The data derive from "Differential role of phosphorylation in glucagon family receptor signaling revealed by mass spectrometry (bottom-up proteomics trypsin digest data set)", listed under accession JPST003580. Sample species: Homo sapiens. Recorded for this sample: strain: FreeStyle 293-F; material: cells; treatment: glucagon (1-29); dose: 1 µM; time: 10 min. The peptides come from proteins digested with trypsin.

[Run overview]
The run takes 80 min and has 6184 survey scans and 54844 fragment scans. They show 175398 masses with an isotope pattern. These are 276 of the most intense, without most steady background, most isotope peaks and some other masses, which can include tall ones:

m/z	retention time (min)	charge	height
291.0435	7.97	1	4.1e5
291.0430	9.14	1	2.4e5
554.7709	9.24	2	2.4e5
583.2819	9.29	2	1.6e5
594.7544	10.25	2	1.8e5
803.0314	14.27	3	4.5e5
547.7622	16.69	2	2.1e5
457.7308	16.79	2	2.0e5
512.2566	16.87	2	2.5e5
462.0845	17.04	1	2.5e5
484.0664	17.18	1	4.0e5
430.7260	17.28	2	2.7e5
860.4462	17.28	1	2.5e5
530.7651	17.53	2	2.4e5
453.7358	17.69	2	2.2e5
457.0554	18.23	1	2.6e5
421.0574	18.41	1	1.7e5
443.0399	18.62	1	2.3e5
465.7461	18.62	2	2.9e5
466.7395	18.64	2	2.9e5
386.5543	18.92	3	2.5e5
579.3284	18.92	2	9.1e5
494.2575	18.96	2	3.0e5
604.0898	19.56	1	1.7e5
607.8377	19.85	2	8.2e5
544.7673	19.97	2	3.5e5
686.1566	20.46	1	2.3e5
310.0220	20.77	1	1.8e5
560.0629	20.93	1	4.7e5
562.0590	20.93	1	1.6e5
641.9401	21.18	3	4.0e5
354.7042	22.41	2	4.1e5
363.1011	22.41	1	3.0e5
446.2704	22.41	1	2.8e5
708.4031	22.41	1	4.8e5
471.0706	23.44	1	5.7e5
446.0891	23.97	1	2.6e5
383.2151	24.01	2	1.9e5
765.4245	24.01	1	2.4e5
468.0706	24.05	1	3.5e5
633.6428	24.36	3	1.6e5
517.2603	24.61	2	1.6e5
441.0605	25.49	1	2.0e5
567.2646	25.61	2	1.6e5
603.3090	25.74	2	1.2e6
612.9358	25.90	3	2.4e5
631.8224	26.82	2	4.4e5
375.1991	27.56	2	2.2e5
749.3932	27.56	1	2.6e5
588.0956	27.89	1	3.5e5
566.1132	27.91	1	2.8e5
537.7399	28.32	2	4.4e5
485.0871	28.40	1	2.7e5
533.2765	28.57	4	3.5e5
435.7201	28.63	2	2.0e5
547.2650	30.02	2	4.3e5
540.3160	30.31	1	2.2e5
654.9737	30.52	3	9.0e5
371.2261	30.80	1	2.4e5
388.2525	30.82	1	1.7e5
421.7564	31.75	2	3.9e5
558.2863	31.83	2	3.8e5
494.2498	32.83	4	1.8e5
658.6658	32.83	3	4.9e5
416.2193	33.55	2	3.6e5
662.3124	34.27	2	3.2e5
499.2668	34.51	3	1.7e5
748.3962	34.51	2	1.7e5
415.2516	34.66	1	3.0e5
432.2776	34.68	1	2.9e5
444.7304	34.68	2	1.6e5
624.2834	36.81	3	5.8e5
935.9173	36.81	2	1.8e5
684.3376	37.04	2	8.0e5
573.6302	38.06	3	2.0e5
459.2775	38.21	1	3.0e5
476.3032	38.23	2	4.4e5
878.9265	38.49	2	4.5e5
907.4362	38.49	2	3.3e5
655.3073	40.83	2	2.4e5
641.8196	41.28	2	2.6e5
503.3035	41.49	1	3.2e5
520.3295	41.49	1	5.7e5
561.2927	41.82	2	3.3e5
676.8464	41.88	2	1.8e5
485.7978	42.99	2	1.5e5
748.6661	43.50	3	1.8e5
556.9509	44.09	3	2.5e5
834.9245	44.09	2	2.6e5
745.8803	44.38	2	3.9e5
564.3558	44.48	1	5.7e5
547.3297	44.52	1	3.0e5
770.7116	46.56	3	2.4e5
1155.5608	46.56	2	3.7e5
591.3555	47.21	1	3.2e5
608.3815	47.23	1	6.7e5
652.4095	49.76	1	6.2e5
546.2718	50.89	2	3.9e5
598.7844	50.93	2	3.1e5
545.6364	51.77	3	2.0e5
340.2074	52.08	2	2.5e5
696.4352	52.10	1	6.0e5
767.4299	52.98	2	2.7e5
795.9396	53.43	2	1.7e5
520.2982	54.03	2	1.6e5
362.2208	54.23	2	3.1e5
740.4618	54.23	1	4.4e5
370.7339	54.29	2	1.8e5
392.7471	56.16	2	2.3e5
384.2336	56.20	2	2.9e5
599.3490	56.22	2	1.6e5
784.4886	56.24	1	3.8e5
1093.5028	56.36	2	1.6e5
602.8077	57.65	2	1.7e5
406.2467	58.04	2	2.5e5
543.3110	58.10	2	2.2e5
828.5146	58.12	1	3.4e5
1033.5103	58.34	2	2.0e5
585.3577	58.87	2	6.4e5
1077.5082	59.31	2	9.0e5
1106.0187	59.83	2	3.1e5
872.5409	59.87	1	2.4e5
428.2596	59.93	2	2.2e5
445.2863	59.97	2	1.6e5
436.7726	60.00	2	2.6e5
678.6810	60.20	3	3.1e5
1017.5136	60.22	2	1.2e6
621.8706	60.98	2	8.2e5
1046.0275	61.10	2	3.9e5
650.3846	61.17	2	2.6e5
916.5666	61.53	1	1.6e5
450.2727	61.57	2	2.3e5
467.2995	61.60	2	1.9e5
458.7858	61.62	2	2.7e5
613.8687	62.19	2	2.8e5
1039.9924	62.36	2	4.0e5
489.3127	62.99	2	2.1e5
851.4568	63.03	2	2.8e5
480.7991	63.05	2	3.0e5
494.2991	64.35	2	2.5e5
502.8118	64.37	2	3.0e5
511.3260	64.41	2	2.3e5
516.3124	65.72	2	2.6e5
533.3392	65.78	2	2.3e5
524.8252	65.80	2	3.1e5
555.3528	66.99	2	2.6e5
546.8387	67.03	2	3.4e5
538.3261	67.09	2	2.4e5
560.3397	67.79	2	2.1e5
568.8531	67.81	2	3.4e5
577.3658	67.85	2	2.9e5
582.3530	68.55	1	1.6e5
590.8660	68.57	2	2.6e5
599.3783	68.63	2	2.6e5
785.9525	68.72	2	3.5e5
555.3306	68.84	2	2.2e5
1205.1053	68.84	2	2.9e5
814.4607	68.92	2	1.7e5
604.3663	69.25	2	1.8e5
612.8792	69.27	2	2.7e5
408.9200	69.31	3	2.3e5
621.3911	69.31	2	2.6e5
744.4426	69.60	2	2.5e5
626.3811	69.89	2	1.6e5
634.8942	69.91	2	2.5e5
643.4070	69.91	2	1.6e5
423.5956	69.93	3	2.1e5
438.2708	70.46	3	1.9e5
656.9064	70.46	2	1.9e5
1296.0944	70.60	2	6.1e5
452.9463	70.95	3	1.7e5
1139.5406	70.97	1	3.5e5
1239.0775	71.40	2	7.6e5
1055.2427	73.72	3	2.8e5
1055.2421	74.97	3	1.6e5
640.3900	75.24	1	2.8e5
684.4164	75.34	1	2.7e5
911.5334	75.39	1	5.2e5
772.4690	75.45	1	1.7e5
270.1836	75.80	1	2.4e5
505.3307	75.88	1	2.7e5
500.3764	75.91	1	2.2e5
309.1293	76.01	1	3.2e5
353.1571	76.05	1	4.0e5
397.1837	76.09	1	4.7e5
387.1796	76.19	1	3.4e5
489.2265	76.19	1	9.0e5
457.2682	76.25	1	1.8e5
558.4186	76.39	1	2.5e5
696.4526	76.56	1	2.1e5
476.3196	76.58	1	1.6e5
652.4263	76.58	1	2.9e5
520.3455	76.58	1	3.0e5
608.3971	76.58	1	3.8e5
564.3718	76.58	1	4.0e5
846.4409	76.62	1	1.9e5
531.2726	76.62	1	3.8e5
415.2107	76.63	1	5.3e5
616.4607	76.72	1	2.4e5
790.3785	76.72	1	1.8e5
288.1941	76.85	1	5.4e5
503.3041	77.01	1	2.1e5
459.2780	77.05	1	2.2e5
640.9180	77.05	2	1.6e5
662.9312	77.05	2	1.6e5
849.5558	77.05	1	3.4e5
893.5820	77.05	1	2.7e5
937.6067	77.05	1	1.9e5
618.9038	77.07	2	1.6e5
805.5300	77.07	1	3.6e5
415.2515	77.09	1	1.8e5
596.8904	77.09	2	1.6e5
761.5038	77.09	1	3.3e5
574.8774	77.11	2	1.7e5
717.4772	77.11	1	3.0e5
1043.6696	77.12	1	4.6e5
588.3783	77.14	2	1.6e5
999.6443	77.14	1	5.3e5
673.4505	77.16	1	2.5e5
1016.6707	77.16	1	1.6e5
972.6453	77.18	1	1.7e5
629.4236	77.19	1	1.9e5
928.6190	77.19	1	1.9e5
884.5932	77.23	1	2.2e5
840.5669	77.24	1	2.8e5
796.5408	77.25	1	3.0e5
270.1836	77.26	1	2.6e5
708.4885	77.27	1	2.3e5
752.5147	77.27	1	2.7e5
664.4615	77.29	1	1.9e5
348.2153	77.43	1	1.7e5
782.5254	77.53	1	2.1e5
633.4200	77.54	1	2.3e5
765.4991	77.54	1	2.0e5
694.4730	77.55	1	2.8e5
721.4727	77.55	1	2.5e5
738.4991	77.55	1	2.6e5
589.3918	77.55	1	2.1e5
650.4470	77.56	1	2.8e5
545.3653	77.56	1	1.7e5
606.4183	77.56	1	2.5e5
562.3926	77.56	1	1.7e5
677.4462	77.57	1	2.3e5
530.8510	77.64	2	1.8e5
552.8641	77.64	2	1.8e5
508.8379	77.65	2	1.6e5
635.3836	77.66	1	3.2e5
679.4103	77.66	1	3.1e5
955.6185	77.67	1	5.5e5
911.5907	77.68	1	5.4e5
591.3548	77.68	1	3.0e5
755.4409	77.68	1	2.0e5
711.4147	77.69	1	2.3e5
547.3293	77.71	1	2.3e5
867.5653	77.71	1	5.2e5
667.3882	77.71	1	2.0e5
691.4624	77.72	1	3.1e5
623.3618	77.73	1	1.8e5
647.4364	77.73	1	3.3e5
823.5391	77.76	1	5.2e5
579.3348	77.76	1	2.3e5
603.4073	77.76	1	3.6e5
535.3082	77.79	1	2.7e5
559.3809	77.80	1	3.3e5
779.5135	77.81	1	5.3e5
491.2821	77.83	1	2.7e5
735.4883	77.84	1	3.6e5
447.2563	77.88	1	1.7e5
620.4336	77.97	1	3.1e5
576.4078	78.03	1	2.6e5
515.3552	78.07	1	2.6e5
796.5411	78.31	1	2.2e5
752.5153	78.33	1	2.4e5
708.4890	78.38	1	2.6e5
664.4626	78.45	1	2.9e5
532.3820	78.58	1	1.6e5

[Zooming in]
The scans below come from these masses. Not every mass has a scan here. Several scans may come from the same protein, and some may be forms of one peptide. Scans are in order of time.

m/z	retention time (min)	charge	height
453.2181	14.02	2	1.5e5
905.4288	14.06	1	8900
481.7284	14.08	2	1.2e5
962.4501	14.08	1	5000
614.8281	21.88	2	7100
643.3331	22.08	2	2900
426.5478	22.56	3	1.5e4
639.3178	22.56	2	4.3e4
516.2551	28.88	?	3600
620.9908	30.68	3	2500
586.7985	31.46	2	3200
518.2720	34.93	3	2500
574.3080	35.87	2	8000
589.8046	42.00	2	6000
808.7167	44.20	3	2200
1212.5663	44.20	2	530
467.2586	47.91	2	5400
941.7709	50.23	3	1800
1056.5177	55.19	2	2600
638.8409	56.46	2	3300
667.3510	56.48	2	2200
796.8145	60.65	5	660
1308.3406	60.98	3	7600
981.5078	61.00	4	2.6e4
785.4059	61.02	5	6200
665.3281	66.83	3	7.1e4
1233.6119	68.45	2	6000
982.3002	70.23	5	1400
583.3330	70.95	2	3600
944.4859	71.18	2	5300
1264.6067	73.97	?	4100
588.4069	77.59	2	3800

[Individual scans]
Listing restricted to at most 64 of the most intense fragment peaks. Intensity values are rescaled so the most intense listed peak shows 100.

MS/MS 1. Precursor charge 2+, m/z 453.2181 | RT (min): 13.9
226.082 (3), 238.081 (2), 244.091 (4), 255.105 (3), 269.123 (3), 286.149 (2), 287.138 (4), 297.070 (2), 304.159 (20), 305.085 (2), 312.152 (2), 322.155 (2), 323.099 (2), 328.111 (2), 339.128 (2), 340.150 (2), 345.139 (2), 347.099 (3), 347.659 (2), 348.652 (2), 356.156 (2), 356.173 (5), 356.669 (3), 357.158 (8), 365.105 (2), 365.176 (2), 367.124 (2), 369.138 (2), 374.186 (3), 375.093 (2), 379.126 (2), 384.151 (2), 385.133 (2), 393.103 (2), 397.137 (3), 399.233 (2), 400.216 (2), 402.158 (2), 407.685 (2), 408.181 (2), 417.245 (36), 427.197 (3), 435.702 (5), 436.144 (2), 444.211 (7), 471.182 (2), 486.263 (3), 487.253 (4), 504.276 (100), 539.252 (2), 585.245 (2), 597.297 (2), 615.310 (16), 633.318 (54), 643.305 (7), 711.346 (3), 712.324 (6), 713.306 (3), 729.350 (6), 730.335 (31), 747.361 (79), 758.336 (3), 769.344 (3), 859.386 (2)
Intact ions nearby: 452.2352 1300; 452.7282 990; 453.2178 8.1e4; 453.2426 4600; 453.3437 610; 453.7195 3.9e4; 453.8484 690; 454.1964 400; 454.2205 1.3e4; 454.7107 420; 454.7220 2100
Best candidate: GTNESLER
Estimated confidence: 0.99
Ions assigned:
y(4)	504.276
y(6)	747.361
y(5)	633.318
y(3)	417.245
y(6)-NH3	730.335
y(2)	304.159
y(5)-H2O	615.310
prec-H2O^2+	444.211
y(6)-H2O	729.350
y(2)-NH3	287.138
y(4)-NH3	487.253
NE internal	244.091
b(7)-H2O	713.306
y(4)-H2O	486.263
b(3)-H2O	255.105
NE-H2O internal	226.082
y(6)^2+	374.186
b(5)-H2O	471.182
b(4)-H2O	384.151
y(2)-H2O	286.149
y(3)-H2O	399.233
y(6)-H2O^2+	365.176
b(4)	402.158
y(3)-NH3	400.216
b(4)-NH3	385.133
TNE internal	345.139
b(6)-NH3	585.245

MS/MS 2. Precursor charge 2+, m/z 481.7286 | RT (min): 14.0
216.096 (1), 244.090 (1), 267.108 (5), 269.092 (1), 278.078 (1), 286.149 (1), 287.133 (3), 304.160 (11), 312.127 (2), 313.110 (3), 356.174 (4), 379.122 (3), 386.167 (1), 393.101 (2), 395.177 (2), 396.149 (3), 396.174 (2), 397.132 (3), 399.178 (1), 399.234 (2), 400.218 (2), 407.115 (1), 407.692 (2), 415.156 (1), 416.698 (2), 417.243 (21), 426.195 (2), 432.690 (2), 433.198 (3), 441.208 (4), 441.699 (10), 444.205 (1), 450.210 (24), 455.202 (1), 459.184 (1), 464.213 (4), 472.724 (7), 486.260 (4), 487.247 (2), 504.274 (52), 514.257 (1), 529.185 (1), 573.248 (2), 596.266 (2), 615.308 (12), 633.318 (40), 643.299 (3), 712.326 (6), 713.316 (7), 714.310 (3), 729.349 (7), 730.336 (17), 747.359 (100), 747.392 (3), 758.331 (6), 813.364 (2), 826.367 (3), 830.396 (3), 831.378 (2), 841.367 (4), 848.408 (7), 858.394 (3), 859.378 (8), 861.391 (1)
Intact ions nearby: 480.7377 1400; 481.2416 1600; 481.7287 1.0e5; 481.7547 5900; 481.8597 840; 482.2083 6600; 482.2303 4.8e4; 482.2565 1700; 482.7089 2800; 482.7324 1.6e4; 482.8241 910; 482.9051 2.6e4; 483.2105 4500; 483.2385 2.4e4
Against scan 1, this peptide measures about 57.02 Da heavier. Shared peaks include that scan's y(2), y(3), y(4), y(5) and y(6). Moved by the same mass: scan 1's b(4) to 459.184.
Best candidate: (cam)-GTNESLER
Estimated confidence: 0.90
Ions assigned:
y(6)	747.359
y(4)	504.274
y(5)	633.318
y(3)	417.243
y(6)-NH3	730.336
y(5)-H2O	615.308
y(2)	304.160
prec-H2O^2+	472.724
y(6)-H2O	729.349
y(7)	848.408
y(4)-H2O	486.260
y(7)-H2O	830.396
b(3)-NH3	313.110
y(2)-NH3	287.133
y(3)-NH3	400.218
b(3)-H2O	312.127
y(7)-NH3	831.378
y(3)-H2O	399.234
y(4)-NH3	487.247
NESL internal	444.205
y(2)-H2O	286.149
b(2)	216.096
NE internal	244.090
b(5)-NH3	529.185
b(4)	459.184

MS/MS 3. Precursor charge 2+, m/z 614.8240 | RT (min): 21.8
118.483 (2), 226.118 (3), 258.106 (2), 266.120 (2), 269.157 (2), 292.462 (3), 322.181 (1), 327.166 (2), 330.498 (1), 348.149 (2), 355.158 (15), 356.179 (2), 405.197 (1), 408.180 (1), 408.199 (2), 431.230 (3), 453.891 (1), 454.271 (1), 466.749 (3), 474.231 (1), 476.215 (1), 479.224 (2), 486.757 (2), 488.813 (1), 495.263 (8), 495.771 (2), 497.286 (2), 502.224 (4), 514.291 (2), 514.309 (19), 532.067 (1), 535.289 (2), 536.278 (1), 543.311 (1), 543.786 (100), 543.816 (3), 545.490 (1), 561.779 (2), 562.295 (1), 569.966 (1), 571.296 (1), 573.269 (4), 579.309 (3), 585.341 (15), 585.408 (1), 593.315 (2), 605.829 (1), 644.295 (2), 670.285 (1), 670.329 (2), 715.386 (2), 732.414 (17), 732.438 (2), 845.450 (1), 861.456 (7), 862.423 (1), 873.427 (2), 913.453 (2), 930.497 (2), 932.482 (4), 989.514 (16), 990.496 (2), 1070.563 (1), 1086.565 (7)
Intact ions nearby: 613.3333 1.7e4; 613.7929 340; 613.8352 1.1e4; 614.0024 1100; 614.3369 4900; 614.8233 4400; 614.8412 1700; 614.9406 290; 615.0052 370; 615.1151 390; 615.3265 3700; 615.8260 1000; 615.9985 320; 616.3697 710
Best candidate: AAPGAEFAPNKR
Estimated confidence: 0.99
Ions assigned:
y(10)^2+	543.786
y(4)	514.309
y(6)	732.414
y(9)	989.514
PGAE internal	355.158
y(5)	585.341
y(9)^2+	495.263
y(10)	1086.565
y(7)	861.456
PGAEF internal	502.224
PGAEFA internal	573.269
y(8)	932.482
y(11)^2+	579.309
y(7)^2+	431.230
y(8)^2+	466.749
APG internal	226.118
y(6)-NH3	715.386
b(6)-H2O	479.224
y(4)-NH3	497.286
GAE internal	258.106
b(7)	644.295

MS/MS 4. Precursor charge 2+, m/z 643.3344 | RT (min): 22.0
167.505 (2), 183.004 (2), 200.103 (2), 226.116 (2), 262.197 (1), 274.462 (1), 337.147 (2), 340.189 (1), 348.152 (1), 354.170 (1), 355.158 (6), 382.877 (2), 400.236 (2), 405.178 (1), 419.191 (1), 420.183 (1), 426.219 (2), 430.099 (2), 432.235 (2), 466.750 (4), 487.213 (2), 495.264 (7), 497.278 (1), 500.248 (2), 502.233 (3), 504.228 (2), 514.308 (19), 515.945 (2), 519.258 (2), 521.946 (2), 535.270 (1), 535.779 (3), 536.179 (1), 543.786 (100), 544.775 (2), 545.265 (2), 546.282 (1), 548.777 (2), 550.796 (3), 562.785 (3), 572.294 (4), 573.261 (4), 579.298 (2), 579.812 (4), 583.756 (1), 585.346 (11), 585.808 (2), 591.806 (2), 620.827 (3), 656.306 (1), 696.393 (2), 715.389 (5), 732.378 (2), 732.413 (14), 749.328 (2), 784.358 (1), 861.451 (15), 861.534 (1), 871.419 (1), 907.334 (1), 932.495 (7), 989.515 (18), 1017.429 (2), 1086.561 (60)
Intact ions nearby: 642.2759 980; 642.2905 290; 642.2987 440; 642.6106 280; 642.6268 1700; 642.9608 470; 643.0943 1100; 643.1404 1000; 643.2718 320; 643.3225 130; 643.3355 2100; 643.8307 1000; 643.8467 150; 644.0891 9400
Compared with scan 3, the neutral mass is about 57.02 Da heavier. Recurring here: that scan's y(7), y(8), y(8)^2+, y(9), y(9)^2+, y(10), y(10)^2+ and y(11)^2+.
Best candidate: (cam)-AAPGAEFAPNKR
Estimated confidence: 0.85
Ions assigned:
y(10)^2+	543.786
y(10)	1086.561
y(4)	514.308
y(9)	989.515
y(7)	861.451
y(6)	732.413
y(5)	585.346
y(8)	932.495
y(9)^2+	495.264
PGAE internal	355.158
y(6)-NH3	715.389
y(8)^2+	466.750
APG internal	226.116
b(2)	200.103
y(11)^2+	579.298
GAEF internal	405.178
y(4)-NH3	497.278
y(10)-NH3^2+	535.270
AEF internal	348.152
AEFA internal	419.191

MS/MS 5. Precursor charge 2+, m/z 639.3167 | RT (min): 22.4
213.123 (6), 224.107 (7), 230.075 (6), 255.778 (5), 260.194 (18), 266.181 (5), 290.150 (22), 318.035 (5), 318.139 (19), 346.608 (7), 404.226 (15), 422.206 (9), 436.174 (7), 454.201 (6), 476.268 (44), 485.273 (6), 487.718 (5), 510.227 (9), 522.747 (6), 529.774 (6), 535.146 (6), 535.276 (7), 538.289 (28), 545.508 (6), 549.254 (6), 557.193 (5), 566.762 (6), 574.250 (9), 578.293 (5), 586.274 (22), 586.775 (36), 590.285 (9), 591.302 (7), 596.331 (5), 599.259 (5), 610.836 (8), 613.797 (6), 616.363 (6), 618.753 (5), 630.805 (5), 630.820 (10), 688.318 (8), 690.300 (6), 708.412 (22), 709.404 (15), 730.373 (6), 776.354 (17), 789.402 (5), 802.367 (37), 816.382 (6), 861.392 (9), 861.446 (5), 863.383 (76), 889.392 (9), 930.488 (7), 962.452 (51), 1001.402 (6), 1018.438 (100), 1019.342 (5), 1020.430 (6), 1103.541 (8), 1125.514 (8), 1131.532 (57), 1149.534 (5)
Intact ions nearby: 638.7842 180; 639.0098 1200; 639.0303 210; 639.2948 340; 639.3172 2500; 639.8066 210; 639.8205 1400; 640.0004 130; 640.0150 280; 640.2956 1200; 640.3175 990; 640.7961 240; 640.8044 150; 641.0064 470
Best candidate: SDQSRLDSELK
Estimated confidence: 0.99
Ions assigned:
b(9)	1018.438
b(10)	1131.532
y(4)	476.268
b(7)	802.367
y(9)^2+	538.289
y(2)	260.194
b(5)	574.250
b(8)	889.392
y(8)-NH3	930.488
y(5)	591.302
b(9)-NH3	1001.402
y(9)-NH3^2+	529.774
prec-NH3^2+	630.805

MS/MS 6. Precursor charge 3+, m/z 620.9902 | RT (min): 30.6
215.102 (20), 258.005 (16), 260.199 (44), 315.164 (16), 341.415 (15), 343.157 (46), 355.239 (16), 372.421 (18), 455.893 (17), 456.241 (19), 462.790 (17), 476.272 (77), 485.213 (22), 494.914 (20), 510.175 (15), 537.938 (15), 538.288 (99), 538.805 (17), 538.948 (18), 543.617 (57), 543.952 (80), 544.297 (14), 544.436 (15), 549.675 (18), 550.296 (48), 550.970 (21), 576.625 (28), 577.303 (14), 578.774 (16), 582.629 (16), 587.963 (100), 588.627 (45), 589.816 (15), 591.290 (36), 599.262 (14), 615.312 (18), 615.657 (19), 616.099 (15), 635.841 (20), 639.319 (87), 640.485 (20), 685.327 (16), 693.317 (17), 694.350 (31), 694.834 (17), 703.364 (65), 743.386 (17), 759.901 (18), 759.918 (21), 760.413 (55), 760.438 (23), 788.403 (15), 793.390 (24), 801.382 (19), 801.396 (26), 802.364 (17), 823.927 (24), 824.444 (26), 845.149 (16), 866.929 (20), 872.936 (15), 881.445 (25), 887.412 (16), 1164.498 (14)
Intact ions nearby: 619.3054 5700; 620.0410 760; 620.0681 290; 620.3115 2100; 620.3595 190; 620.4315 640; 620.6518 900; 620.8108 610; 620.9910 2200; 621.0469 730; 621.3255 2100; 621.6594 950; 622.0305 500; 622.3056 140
Compared with scan 5, this peptide measures about 583.33 Da heavier. Shared peaks include scan 5's y(2), y(4), y(5) and y(9)^2+.
Best candidate: VDQLKSDQSRLDSELK
Estimated confidence: 0.98
Ions assigned:
y(9)^2+	538.288
y(11)^2+	639.319
y(4)	476.272
y(12)^2+	703.364
b(3)	343.157
y(2)	260.199
y(5)	591.290
y(12)-H2O^2+	694.350
b(14)^2+	801.396
y(15)^2+	881.445
y(14)^2+	823.927
y(13)^2+	759.918
b(2)	215.102
b(11)^2+	635.841
b(4)	456.241
prec-NH3^3+	615.312
a(3)	315.164
y(15)-NH3^2+	872.936

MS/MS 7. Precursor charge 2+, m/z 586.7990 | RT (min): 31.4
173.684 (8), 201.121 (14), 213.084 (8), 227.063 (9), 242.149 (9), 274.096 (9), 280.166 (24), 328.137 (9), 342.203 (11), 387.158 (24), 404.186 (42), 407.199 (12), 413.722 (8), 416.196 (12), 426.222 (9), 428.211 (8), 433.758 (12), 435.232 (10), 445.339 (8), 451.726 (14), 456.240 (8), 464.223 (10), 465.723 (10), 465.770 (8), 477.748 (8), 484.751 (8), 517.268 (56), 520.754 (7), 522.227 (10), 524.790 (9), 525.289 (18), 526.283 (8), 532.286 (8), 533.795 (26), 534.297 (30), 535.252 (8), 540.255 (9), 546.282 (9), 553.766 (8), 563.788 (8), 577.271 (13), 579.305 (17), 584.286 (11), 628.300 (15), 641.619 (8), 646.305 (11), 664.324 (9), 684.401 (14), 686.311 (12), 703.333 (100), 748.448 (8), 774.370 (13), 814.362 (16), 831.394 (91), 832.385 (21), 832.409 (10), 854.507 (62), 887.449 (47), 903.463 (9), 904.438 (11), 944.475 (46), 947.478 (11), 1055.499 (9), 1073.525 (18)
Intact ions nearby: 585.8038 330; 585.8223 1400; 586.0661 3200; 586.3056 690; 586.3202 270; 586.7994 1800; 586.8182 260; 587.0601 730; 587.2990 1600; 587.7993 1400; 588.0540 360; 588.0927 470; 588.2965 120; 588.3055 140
Best candidate: VELQE(cam)LNDR
Estimated confidence: 0.75
Ions assigned:
y(5)	703.333
y(6)	831.394
y(4)	517.268
y(7)	944.475
y(3)	404.186
y(3)-NH3	387.158
y(8)	1073.525
y(6)-NH3	814.362
a(2)	201.121
y(5)-NH3	686.311
y(6)-H2O^2+	407.199
y(6)^2+	416.196
b(3)	342.203
y(7)-NH3^2+	464.223
y(8)-H2O	1055.499
LQ internal	242.149
LQE(cam) internal	428.211

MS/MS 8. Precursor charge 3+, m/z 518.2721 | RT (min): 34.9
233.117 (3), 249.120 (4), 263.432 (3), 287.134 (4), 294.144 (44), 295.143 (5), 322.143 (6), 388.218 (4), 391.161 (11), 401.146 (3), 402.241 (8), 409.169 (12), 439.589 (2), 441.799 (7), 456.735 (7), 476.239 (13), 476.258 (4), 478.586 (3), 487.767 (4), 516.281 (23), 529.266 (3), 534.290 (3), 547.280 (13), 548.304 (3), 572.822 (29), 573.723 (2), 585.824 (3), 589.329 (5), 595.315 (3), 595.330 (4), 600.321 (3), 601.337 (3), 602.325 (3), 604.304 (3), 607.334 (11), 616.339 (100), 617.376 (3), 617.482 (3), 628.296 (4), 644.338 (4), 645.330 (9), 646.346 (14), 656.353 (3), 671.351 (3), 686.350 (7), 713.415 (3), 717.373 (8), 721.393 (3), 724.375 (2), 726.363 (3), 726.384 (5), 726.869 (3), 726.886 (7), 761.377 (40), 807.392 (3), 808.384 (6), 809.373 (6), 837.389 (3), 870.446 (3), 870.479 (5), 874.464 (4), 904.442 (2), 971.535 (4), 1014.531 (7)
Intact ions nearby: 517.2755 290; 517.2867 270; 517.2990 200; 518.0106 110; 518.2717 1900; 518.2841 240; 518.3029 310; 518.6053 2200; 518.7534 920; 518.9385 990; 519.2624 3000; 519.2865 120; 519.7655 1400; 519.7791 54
Best candidate: unknown

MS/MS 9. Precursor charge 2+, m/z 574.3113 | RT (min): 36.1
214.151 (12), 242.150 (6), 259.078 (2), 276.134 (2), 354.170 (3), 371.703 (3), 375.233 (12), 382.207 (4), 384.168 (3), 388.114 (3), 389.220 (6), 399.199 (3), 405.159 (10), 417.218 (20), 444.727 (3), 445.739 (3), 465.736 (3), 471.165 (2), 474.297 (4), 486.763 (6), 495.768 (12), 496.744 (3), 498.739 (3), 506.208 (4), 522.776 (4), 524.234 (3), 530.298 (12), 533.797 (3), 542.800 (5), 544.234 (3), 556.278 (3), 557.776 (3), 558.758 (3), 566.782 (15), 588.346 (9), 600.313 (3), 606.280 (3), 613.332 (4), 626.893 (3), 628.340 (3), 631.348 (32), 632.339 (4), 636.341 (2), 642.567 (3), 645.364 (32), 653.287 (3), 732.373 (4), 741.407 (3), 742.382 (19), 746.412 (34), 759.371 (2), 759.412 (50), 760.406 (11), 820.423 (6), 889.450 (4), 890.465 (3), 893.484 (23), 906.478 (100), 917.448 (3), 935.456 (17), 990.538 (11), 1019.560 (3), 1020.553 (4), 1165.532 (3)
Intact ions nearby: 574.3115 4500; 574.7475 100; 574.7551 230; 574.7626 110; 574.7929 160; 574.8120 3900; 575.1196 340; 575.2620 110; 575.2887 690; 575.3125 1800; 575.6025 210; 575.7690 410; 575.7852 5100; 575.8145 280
Best candidate: (cam)-AIFQTIQNR
Estimated confidence: 0.85
Ions assigned:
y(7)	906.478
y(6)	759.412
y(5)	631.348
y(3)	417.218
y(6)-NH3	742.382
y(4)	530.298
a(2)	214.151
b(3)	389.220
b(2)	242.150
y(5)-H2O	613.332
y(7)-NH3	889.450
y(8)	1019.560
y(6)-H2O	741.407
b(5)-H2O	600.313
y(6)-NH3^2+	371.703
FQ internal	276.134

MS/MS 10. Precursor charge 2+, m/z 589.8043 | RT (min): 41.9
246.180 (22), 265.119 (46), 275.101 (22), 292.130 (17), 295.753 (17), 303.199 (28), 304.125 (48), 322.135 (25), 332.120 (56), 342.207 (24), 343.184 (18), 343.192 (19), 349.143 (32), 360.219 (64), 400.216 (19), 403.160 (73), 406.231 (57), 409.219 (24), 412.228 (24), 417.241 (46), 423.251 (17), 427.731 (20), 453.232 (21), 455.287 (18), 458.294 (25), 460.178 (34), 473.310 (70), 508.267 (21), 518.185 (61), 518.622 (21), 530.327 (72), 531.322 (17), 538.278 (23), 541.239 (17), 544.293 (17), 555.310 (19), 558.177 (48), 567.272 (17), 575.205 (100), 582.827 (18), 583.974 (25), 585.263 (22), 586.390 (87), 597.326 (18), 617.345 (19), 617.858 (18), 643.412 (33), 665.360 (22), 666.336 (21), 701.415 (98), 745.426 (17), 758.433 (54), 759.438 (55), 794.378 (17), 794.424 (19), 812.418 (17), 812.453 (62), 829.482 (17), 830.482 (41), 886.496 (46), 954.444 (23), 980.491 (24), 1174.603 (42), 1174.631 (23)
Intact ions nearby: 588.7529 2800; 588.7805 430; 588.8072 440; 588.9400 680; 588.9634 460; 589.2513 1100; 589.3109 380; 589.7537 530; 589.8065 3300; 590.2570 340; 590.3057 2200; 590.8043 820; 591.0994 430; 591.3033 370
Best candidate: (cam)-EYQDLLNVK
Estimated confidence: 0.35
Other candidates: E(cam)YQDLLNVK 0.25; EYQD(cam)LLNVK 0.10
The doubt is over which residue is modified.
Ions assigned (top candidate):
b(4)-H2O	575.205
y(6)	701.415
y(5)	586.390
y(4)	473.310
y(3)	360.219
y(7)-NH3	812.453
y(7)-H2O^2+	406.231
b(2)-H2O	332.120
b(3)-H2O	460.178
a(2)	322.135
y(6)-H2O^2+	342.207
y(2)	246.180
y(3)-NH3	343.192
y(7)	829.482

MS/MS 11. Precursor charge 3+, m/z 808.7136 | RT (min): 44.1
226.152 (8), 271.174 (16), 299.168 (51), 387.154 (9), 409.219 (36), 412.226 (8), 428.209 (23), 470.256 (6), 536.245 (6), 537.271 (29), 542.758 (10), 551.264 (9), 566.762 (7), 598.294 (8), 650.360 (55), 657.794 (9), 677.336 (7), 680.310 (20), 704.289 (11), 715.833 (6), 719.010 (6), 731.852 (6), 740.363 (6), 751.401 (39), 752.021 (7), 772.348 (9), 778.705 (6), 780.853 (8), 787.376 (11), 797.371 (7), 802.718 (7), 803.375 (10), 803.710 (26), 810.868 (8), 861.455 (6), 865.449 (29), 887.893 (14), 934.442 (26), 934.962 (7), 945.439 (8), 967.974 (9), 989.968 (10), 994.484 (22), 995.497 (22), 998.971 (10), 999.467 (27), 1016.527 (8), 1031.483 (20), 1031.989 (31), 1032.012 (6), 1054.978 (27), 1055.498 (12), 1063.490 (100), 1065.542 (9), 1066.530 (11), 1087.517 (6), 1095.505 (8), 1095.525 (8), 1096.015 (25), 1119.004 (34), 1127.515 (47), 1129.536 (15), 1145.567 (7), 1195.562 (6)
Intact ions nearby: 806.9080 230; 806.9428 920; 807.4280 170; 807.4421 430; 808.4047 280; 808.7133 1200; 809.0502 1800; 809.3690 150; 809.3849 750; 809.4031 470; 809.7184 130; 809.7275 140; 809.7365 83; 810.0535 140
Best candidate: (cam)-LQEEM(ox)LQREEAENTLQSFR
Estimated confidence: 0.85
Ions assigned:
y(17)^2+	1063.490
y(5)	650.360
b(2)	299.168
y(18)^2+	1127.515
y(6)	751.401
y(3)	409.219
y(18)-NH3^2+	1119.004
y(17)-CH4SO^2+ iso1	1031.989
y(4)	537.271
y(7)	865.449
b(16)-H2O^2+	999.467
y(17)-NH3^2+	1054.978
y(15)^2+	934.442
b(3)	428.209
y(8)	994.484
b(10)^2+	680.310
y(17)-CH4SO^2+	1031.483
a(2)	271.174
b(14)^2+	887.893
b(5)	704.289
y(16)-H2O^2+	989.968
b(8)-NH3^2+	542.758
y(16)^2+	998.971
y(9)	1065.542
b(8)^2+	551.264
b(7)	945.439
y(18)-CH4SO^2+	1095.525
prec-H2O^3+	802.718
y(12)-NH3^2+	731.852
b(11)^2+	715.833
y(12)^2+	740.363

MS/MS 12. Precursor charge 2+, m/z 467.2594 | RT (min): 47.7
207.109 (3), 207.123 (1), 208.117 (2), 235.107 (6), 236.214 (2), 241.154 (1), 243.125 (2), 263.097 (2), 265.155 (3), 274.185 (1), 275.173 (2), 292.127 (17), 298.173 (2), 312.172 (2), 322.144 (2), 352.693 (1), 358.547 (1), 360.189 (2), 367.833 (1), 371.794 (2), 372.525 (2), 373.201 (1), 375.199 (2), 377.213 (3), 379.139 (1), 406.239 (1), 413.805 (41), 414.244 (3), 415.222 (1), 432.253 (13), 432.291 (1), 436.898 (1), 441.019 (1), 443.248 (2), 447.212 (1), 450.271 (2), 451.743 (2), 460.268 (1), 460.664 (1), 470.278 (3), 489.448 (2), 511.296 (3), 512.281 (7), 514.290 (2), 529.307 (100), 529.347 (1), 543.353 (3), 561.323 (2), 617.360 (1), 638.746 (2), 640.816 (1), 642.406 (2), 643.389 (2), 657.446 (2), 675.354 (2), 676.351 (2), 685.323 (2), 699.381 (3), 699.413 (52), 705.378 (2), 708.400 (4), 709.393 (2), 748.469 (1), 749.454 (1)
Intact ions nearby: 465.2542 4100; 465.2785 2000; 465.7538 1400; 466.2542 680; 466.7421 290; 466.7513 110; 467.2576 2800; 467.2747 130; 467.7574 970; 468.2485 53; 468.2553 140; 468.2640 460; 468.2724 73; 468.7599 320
Best candidate: SFGLPSIGR
Estimated confidence: 0.95
Ions assigned:
y(5)	529.307
y(7)	699.413
b(3)	292.127
y(4)	432.253
y(5)-NH3	512.281
b(2)	235.107
a(2)	207.109
y(5)^2+	265.155
y(5)-H2O	511.296
y(4)-H2O	414.244
LPS internal	298.173
y(4)-NH3^2+	208.117

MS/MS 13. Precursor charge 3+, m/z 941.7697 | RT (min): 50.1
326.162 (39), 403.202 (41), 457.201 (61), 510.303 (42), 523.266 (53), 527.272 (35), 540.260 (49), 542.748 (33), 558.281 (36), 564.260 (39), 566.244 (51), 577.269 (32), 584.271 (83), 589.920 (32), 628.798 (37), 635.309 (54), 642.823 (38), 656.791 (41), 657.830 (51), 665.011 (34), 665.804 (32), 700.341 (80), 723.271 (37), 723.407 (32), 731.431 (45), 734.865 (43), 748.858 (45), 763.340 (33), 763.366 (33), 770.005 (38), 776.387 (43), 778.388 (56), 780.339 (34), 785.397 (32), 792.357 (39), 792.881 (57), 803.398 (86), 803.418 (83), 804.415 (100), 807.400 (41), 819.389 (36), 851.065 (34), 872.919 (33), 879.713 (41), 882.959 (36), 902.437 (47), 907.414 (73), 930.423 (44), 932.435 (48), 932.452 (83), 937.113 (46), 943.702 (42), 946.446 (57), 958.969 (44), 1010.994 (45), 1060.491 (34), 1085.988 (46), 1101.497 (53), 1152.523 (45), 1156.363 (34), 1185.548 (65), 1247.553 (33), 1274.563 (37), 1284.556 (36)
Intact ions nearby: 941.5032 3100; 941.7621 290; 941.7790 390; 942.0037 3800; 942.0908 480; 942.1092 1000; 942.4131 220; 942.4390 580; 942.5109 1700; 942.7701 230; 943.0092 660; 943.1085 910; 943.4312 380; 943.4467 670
Best candidate: AYH(cam)EQLSVAEITNAC(cam)FEPANQM(ox)VK
Estimated confidence: 0.20
Other candidates: (cam)-AYHEQLSVAEITNAC(cam)FEPANQM(ox)VK 0.05; AYHEQLSVAE(cam)ITNAC(cam)FEPANQM(ox)VK 0.05; AYHE(cam)QLSVAEITNAC(cam)FEPANQM(ox)VK 0.05
The doubt is over which residue is modified.
Ions assigned (top candidate):
y(7)	803.418
b(10)-H2O^2+	584.271
y(8)	932.452
b(12)^2+	700.341
b(10)	1185.548
b(14)^2+	792.881
b(16)^2+	946.446
y(5)	635.309
y(9)^2+	540.260
b(19)-H2O^2+	1085.988
b(13)-NH3^2+	748.858
y(19)-H2O^2+	1060.491
y(13)^2+	763.340

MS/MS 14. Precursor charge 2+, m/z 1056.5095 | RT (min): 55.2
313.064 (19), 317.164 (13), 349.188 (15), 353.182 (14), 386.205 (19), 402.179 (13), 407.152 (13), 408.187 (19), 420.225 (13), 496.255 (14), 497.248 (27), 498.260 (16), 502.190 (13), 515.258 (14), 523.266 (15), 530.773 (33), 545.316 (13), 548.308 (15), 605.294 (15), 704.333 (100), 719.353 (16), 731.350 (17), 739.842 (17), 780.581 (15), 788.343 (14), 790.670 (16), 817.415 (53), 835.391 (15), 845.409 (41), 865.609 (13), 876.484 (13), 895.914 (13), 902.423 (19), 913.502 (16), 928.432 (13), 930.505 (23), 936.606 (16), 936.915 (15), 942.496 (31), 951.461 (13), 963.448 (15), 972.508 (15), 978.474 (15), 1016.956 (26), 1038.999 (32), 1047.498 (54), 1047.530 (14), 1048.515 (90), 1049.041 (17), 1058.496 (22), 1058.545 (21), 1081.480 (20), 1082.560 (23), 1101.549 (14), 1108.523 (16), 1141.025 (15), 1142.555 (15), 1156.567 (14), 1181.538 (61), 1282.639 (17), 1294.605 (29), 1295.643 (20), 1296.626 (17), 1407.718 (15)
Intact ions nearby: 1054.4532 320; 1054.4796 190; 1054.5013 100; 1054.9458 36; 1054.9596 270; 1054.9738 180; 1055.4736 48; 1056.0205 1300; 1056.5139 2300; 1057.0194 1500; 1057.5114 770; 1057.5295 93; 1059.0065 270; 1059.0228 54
Best candidate: NPVWYQALTH(cam)GLNEEQR
Estimated confidence: 0.35
Ions assigned:
prec-H2O^2+	1047.498
y(7)	845.409
b(4)	497.248
b(8)	972.508

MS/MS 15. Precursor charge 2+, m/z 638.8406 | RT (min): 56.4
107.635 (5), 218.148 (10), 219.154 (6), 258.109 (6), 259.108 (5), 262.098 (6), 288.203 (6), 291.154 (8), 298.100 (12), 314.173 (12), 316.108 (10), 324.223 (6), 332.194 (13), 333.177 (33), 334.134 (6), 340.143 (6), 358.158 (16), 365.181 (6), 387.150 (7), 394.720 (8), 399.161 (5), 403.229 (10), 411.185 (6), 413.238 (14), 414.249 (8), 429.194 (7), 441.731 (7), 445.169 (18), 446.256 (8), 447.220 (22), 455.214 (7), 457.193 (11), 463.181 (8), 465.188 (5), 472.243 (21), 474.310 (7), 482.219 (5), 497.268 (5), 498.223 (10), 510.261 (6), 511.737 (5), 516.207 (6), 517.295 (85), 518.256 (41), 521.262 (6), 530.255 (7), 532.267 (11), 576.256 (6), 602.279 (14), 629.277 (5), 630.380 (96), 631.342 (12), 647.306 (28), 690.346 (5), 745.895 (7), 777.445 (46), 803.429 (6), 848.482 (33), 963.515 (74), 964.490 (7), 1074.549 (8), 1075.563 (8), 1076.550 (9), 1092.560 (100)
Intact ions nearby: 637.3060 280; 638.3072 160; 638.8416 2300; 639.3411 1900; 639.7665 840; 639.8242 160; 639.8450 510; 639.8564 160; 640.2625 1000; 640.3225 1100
Best candidate: ALEDAFLAIDAK
Estimated confidence: 0.99
Ions assigned:
y(10)	1092.560
y(6)	630.380
y(5)	517.295
y(9)	963.515
y(7)	777.445
y(3)	333.177
y(8)	848.482
b(6)	647.306
DAFL internal	447.220
LED internal	358.158
LAID internal	413.238
AFL internal	332.194
b(3)	314.173
AFLA internal	403.229
y(2)	218.148
y(10)-H2O	1074.549
y(4)	446.256
EDAF internal	463.181
b(4)	429.194
b(4)-H2O	411.185
b(5)-H2O	482.219

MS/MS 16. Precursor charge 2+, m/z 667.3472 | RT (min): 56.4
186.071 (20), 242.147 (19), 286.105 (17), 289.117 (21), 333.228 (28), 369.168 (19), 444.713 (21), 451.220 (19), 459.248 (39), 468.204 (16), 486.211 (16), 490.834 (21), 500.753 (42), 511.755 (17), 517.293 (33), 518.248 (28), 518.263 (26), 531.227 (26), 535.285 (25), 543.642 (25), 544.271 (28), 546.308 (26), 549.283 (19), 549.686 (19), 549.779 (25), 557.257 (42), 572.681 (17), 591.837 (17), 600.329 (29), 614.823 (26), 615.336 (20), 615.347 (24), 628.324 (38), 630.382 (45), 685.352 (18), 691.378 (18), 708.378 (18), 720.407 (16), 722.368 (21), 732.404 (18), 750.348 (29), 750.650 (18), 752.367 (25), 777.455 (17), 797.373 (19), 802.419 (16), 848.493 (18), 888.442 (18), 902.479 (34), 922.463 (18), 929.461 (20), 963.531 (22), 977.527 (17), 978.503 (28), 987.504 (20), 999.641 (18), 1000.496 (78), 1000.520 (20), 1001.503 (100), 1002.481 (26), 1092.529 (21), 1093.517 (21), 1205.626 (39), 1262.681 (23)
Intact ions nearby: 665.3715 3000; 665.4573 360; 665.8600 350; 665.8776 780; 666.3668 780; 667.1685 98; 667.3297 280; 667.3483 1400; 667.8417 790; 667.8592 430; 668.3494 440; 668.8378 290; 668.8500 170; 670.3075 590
Compared with scan 15, the neutral mass is about 57.01 Da heavier. The peaks in common include that scan's y(5), y(6), y(7), y(8) and y(9). Moved by the same mass: scan 15's b(4) to 486.211.
Best candidate: (cam)-ALEDAFLAIDAK
Estimated confidence: 0.70
Ions assigned:
y(6)	630.382
b(5)	557.257
y(11)	1205.626
y(5)	517.293
y(9)	963.531
b(2)	242.147
y(8)	848.493
b(8)	888.442
y(7)	777.455
b(4)-H2O	468.204
b(4)	486.211

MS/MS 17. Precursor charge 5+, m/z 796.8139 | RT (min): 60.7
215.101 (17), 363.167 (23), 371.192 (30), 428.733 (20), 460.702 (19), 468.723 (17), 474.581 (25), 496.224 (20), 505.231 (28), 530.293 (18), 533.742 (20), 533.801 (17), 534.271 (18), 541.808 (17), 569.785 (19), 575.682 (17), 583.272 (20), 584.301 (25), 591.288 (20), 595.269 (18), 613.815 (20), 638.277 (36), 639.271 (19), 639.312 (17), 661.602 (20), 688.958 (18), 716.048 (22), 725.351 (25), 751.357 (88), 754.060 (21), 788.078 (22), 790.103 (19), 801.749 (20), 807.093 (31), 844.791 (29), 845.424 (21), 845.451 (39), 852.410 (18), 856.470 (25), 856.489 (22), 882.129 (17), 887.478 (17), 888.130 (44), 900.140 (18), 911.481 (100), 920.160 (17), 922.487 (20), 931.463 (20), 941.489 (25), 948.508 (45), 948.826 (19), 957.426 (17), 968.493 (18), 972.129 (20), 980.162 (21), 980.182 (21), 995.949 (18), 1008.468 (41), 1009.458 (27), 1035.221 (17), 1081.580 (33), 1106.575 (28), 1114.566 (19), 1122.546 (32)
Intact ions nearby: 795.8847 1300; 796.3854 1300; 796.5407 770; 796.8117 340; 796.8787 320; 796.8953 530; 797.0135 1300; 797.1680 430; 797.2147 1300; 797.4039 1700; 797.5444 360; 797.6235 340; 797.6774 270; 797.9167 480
Best candidate: no peptide assigned

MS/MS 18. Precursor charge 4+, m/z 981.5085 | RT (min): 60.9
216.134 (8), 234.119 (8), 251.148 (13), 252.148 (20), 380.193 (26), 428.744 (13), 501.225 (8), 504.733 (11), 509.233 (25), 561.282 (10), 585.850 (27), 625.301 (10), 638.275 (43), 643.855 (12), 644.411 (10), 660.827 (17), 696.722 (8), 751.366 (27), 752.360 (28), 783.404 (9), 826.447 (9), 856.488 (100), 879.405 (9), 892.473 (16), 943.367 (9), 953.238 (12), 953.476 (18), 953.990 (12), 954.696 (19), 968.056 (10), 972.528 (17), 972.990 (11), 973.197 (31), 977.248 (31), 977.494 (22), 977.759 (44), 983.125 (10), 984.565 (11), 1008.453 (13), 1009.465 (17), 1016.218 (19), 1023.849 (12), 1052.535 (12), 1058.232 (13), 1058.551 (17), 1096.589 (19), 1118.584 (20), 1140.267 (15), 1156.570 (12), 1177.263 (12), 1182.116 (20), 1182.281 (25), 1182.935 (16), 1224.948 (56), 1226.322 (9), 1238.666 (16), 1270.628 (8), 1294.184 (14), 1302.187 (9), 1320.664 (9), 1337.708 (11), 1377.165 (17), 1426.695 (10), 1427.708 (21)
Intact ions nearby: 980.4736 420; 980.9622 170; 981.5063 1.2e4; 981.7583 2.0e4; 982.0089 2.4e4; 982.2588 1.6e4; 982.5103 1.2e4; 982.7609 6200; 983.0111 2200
Best candidate: LHEEEIQELQAQIQEQHVQIDVDVSKPDLTAALR
Estimated confidence: 0.90
Ions assigned:
y(8)	856.488
y(32)^3+	1224.948
b(5)	638.275
prec-NH3^4+	977.248
y(11)^2+	585.850
b(6)	751.366
b(3)	380.193
b(4)	509.233
prec-NH3^4+ iso1	977.494
b(11)^2+	660.827
y(26)^3+	972.528
b(23)^2+	1377.165
y(8)^2+	428.744
b(2)	251.148
b(8)	1008.453
y(28)^3+	1058.232
y(33)^4+	953.238
b(8)^2+	504.733
y(24)^2+	1337.708
y(9)	984.565
b(10)^2+	625.301
b(24)^2+	1426.695
b(9)^2+	561.282
y(6)	644.411
b(7)	879.405
b(11)	1320.664
y(23)^2+	1302.187
SK internal	216.134
y(33)^3+	1270.628

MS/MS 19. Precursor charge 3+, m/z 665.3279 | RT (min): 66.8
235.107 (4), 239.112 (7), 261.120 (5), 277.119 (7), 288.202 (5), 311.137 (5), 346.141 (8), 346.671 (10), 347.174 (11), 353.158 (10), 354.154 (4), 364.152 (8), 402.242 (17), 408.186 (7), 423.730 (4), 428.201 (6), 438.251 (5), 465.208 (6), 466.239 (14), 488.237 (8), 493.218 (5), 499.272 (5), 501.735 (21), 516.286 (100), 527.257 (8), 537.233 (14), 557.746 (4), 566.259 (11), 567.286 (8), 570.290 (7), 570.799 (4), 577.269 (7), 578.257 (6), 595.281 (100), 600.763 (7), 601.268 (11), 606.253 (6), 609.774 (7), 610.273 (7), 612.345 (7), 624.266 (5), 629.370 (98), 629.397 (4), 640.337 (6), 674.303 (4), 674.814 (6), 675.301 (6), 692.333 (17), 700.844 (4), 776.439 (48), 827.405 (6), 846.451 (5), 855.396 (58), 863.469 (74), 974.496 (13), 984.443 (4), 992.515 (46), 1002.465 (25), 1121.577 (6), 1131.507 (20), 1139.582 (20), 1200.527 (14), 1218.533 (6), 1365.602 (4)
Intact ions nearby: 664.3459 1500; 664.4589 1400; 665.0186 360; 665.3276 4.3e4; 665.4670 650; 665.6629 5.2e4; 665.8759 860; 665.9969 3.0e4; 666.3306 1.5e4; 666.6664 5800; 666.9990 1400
Best candidate: THNLEPYFESFINNLR
Estimated confidence: 0.99
Ions assigned:
b(5)	595.281
y(4)	516.286
y(5)	629.370
y(7)	863.469
b(7)	855.396
y(6)	776.439
y(8)	992.515
b(8)	1002.465
b(8)^2+	501.735
b(9)	1131.507
y(9)	1139.582
y(3)	402.242
b(6)	692.333
EPYF internal	537.233
b(10)-H2O	1200.527
b(4)	466.239
y(8)-H2O	974.496
b(9)^2+	566.259
b(6)^2+	346.671
b(3)	353.158
a(5)	567.286
b(5)-H2O	577.269
b(10)-H2O^2+	600.763
y(5)-NH3	612.345
FE internal	277.119
y(9)^2+	570.290
b(10)^2+ iso1	610.273
b(2)	239.112
b(10)^2+	609.774
y(9)-H2O	1121.577
b(7)^2+	428.201
b(5)-NH3	578.257
b(10)	1218.533
b(6)-NH3	675.301
a(7)	827.405
y(2)	288.202
PYFES internal	624.266
y(7)-NH3	846.451
PY internal	261.120
b(8)-NH3^2+	493.218
YF internal	311.137
SF internal	235.107
b(11)	1365.602
y(7)-NH3^2+	423.730
b(8)-H2O	984.443
b(11)-H2O^2+	674.303
b(9)-NH3^2+	557.746

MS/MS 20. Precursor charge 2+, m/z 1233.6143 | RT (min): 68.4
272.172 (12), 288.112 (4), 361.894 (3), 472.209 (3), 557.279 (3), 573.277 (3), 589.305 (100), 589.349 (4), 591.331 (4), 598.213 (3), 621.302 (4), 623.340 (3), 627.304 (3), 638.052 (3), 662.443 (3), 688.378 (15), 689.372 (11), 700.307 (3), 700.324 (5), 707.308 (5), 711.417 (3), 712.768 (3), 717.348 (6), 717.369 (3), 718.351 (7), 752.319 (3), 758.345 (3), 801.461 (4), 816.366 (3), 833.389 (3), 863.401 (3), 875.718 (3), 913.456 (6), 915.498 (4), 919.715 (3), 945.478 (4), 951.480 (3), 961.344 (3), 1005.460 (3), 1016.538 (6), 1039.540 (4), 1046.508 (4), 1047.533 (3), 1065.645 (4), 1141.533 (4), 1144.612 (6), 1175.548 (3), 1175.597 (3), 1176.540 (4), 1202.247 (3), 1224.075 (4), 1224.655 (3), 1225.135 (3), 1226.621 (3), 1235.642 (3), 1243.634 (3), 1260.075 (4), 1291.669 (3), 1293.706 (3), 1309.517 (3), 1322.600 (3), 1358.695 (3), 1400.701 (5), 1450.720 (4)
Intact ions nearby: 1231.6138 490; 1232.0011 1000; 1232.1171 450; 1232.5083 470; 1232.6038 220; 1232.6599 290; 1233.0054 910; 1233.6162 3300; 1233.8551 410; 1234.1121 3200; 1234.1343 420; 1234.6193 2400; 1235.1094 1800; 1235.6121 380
Best candidate: unassigned

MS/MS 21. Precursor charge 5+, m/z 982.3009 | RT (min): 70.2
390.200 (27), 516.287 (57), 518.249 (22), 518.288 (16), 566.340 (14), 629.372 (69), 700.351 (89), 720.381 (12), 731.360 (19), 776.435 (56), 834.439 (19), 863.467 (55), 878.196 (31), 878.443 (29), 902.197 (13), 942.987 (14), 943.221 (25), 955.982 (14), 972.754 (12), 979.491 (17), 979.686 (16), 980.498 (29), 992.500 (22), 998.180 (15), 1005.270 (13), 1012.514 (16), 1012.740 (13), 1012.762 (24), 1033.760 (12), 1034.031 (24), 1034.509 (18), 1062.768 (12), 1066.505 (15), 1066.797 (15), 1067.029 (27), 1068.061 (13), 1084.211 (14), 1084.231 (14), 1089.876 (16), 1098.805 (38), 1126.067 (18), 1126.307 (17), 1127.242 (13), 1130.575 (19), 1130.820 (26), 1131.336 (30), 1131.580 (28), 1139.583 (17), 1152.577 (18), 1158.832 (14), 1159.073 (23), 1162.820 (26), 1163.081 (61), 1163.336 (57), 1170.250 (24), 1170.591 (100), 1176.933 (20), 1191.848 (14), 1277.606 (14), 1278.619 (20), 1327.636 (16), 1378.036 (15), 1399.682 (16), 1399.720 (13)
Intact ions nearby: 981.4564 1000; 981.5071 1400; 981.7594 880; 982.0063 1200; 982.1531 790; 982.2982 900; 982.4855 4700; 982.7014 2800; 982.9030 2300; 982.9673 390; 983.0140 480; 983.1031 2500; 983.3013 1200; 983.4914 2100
Against scan 19, the neutral mass is about 2913.51 Da heavier. Shared peaks include that scan's y(4), y(5), y(6), y(7), y(8) and y(9).
Best candidate: FLEQQNQVLQTKWELLQQVDTSTRTHNLEPYFESFINNLR
Estimated confidence: 0.90
Ions assigned:
y(11)^2+	700.351
y(5)	629.372
y(4)	516.287
y(6)	776.435
y(7)	863.467
y(14)^2+	878.443
y(17)-NH3^2+	1067.029
b(3)	390.200
b(29)^3+	1170.250
y(8)	992.500
b(4)	518.249
y(18)^2+	1126.067
y(9)	1139.583
y(11)	1399.682
b(34)^3+	1378.036
y(21)^2+	1277.606
b(28)^3+	1127.242
b(12)-H2O^2+	720.381

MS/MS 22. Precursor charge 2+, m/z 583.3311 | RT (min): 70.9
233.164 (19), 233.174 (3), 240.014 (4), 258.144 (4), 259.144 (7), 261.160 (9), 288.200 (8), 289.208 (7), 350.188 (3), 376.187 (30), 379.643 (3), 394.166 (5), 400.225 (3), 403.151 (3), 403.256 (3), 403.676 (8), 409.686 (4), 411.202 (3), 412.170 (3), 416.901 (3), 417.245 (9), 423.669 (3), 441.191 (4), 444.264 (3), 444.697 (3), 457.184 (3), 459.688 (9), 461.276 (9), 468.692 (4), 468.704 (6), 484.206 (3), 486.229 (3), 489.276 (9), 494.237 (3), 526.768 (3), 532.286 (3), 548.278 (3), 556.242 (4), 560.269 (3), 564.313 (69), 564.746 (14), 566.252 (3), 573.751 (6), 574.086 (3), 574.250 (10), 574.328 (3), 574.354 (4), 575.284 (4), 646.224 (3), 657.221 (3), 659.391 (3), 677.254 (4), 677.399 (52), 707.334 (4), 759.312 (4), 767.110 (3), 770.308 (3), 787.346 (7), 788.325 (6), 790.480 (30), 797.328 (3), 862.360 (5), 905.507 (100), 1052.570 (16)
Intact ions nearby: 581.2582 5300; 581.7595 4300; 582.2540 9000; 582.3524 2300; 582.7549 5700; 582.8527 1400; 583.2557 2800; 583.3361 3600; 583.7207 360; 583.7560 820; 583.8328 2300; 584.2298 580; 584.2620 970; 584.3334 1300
Best candidate: LFDLLFEIR
Estimated confidence: 0.99
Ions assigned:
y(7)	905.507
y(4)	564.313
y(5)	677.399
b(3)	376.187
y(6)	790.480
a(2)	233.164
y(8)	1052.570
b(4)	489.276
y(3)	417.245
b(2)	261.160
a(4)	461.276
y(2)	288.200
y(5)-H2O	659.391
prec-H2O^2+	574.328
y(3)-NH3	400.225

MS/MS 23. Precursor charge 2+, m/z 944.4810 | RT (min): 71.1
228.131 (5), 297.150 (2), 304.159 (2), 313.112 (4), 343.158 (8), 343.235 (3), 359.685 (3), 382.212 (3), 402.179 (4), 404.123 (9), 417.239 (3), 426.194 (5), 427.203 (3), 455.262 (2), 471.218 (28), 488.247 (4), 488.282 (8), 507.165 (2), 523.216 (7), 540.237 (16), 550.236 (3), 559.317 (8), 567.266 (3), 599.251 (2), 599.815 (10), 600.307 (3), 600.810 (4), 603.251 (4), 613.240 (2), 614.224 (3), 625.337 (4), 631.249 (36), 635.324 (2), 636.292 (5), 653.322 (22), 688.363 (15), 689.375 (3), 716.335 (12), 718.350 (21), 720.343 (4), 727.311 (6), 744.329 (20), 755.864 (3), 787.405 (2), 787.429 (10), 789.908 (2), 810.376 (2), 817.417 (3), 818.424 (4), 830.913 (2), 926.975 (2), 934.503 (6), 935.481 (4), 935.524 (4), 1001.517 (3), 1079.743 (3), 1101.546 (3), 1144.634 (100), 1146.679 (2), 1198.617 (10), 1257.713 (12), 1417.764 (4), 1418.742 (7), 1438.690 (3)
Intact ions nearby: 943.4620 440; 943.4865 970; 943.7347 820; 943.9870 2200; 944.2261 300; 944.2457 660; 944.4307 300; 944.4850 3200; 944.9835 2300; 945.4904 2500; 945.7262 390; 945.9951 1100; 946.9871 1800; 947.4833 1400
Best candidate: (cam)-GIDQC(cam)IPLFVEAALER
Estimated confidence: 0.75
Ions assigned:
y(10)	1144.634
b(5)	631.249
b(4)	471.218
b(6)	744.329
y(6)	688.363
a(6)	716.335
y(11)	1257.713
y(7)	787.429
DQC(cam) internal	404.123
y(4)	488.282
b(3)	343.158
y(5)	559.317
b(6)-NH3	727.311
y(8)	934.503
b(2)	228.131
y(12)	1417.764
QC(cam)I internal	402.179
prec-H2O^2+	935.481
a(5)	603.251
b(9)	1101.546
b(5)-NH3	614.224
y(3)	417.239
b(5)-H2O	613.240
y(14)^2+	830.913
y(2)	304.159

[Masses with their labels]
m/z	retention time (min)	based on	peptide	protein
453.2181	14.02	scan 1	GTNESLER	VIM (or a close relative)
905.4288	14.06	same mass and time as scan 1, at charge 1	GTNESLER	VIM (or a close relative)
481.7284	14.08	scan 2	(cam)-GTNESLER	VIM (or a close relative)
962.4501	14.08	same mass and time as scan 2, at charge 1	(cam)-GTNESLER	VIM (or a close relative)
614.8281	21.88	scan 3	AAPGAEFAPNKR	NONO
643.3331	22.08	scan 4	(cam)-AAPGAEFAPNKR	NONO
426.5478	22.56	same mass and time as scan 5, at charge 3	SDQSRLDSELK	KRT1 (or a close relative), a contaminant
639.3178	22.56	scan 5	SDQSRLDSELK	KRT1 (or a close relative), a contaminant
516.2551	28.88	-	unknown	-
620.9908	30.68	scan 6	VDQLKSDQSRLDSELK	KRT1 (or a close relative), a contaminant
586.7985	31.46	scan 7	VELQE(cam)LNDR (uncertain)	VIM (or a close relative), if the peptide is right
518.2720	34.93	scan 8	unknown	-
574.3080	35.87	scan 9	(cam)-AIFQTIQNR	IPO7
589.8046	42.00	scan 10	(cam)-EYQDLLNVK (only a guess)	VIM (or a close relative), if the peptide is right
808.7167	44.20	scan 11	(cam)-LQEEM(ox)LQREEAENTLQSFR	VIM
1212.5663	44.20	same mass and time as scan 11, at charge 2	(cam)-LQEEM(ox)LQREEAENTLQSFR	VIM
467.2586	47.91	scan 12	SFGLPSIGR	PCCA
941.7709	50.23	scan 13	AYH(cam)EQLSVAEITNAC(cam)FEPANQM(ox)VK (only a guess)	TUBA1A (or a close relative), if the peptide is right
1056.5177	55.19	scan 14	NPVWYQALTH(cam)GLNEEQR (only a guess)	IPO7, if the peptide is right
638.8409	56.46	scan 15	ALEDAFLAIDAK	PPM1G
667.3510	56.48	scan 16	(cam)-ALEDAFLAIDAK (uncertain)	PPM1G, if the peptide is right
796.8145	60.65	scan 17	unknown	-
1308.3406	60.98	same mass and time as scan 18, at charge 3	LHEEEIQELQAQIQEQHVQIDVDVSKPDLTAALR	VIM
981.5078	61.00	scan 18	LHEEEIQELQAQIQEQHVQIDVDVSKPDLTAALR	VIM
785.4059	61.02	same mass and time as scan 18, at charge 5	LHEEEIQELQAQIQEQHVQIDVDVSKPDLTAALR	VIM
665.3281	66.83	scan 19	THNLEPYFESFINNLR	KRT1 (or a close relative), a contaminant
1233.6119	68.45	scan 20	unknown	-
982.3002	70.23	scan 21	FLEQQNQVLQTKWELLQQVDTSTRTHNLEPYFESFINNLR	KRT1 (or a close relative), a contaminant
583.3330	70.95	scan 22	LFDLLFEIR	EXOC6
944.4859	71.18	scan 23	(cam)-GIDQC(cam)IPLFVEAALER (uncertain)	IPO7, if the peptide is right
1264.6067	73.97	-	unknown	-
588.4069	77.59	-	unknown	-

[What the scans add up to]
- Scans 1, 2, 11 and 18: 3 peptides of Vimentin (VIM, P08670). These scans cover residues 189-207, 237-270 and 335-342 of its 466 residues. 1 of the peptides could also come from a close relative. Scans 7 and 10 may belong here too.
- Scans 5, 6, 19 and 21: 4 peptides of Keratin, type II cytoskeletal 1 (KRT1, P04264), a common contaminant. These scans cover residues 200-239 and 242-257 of its 644 residues.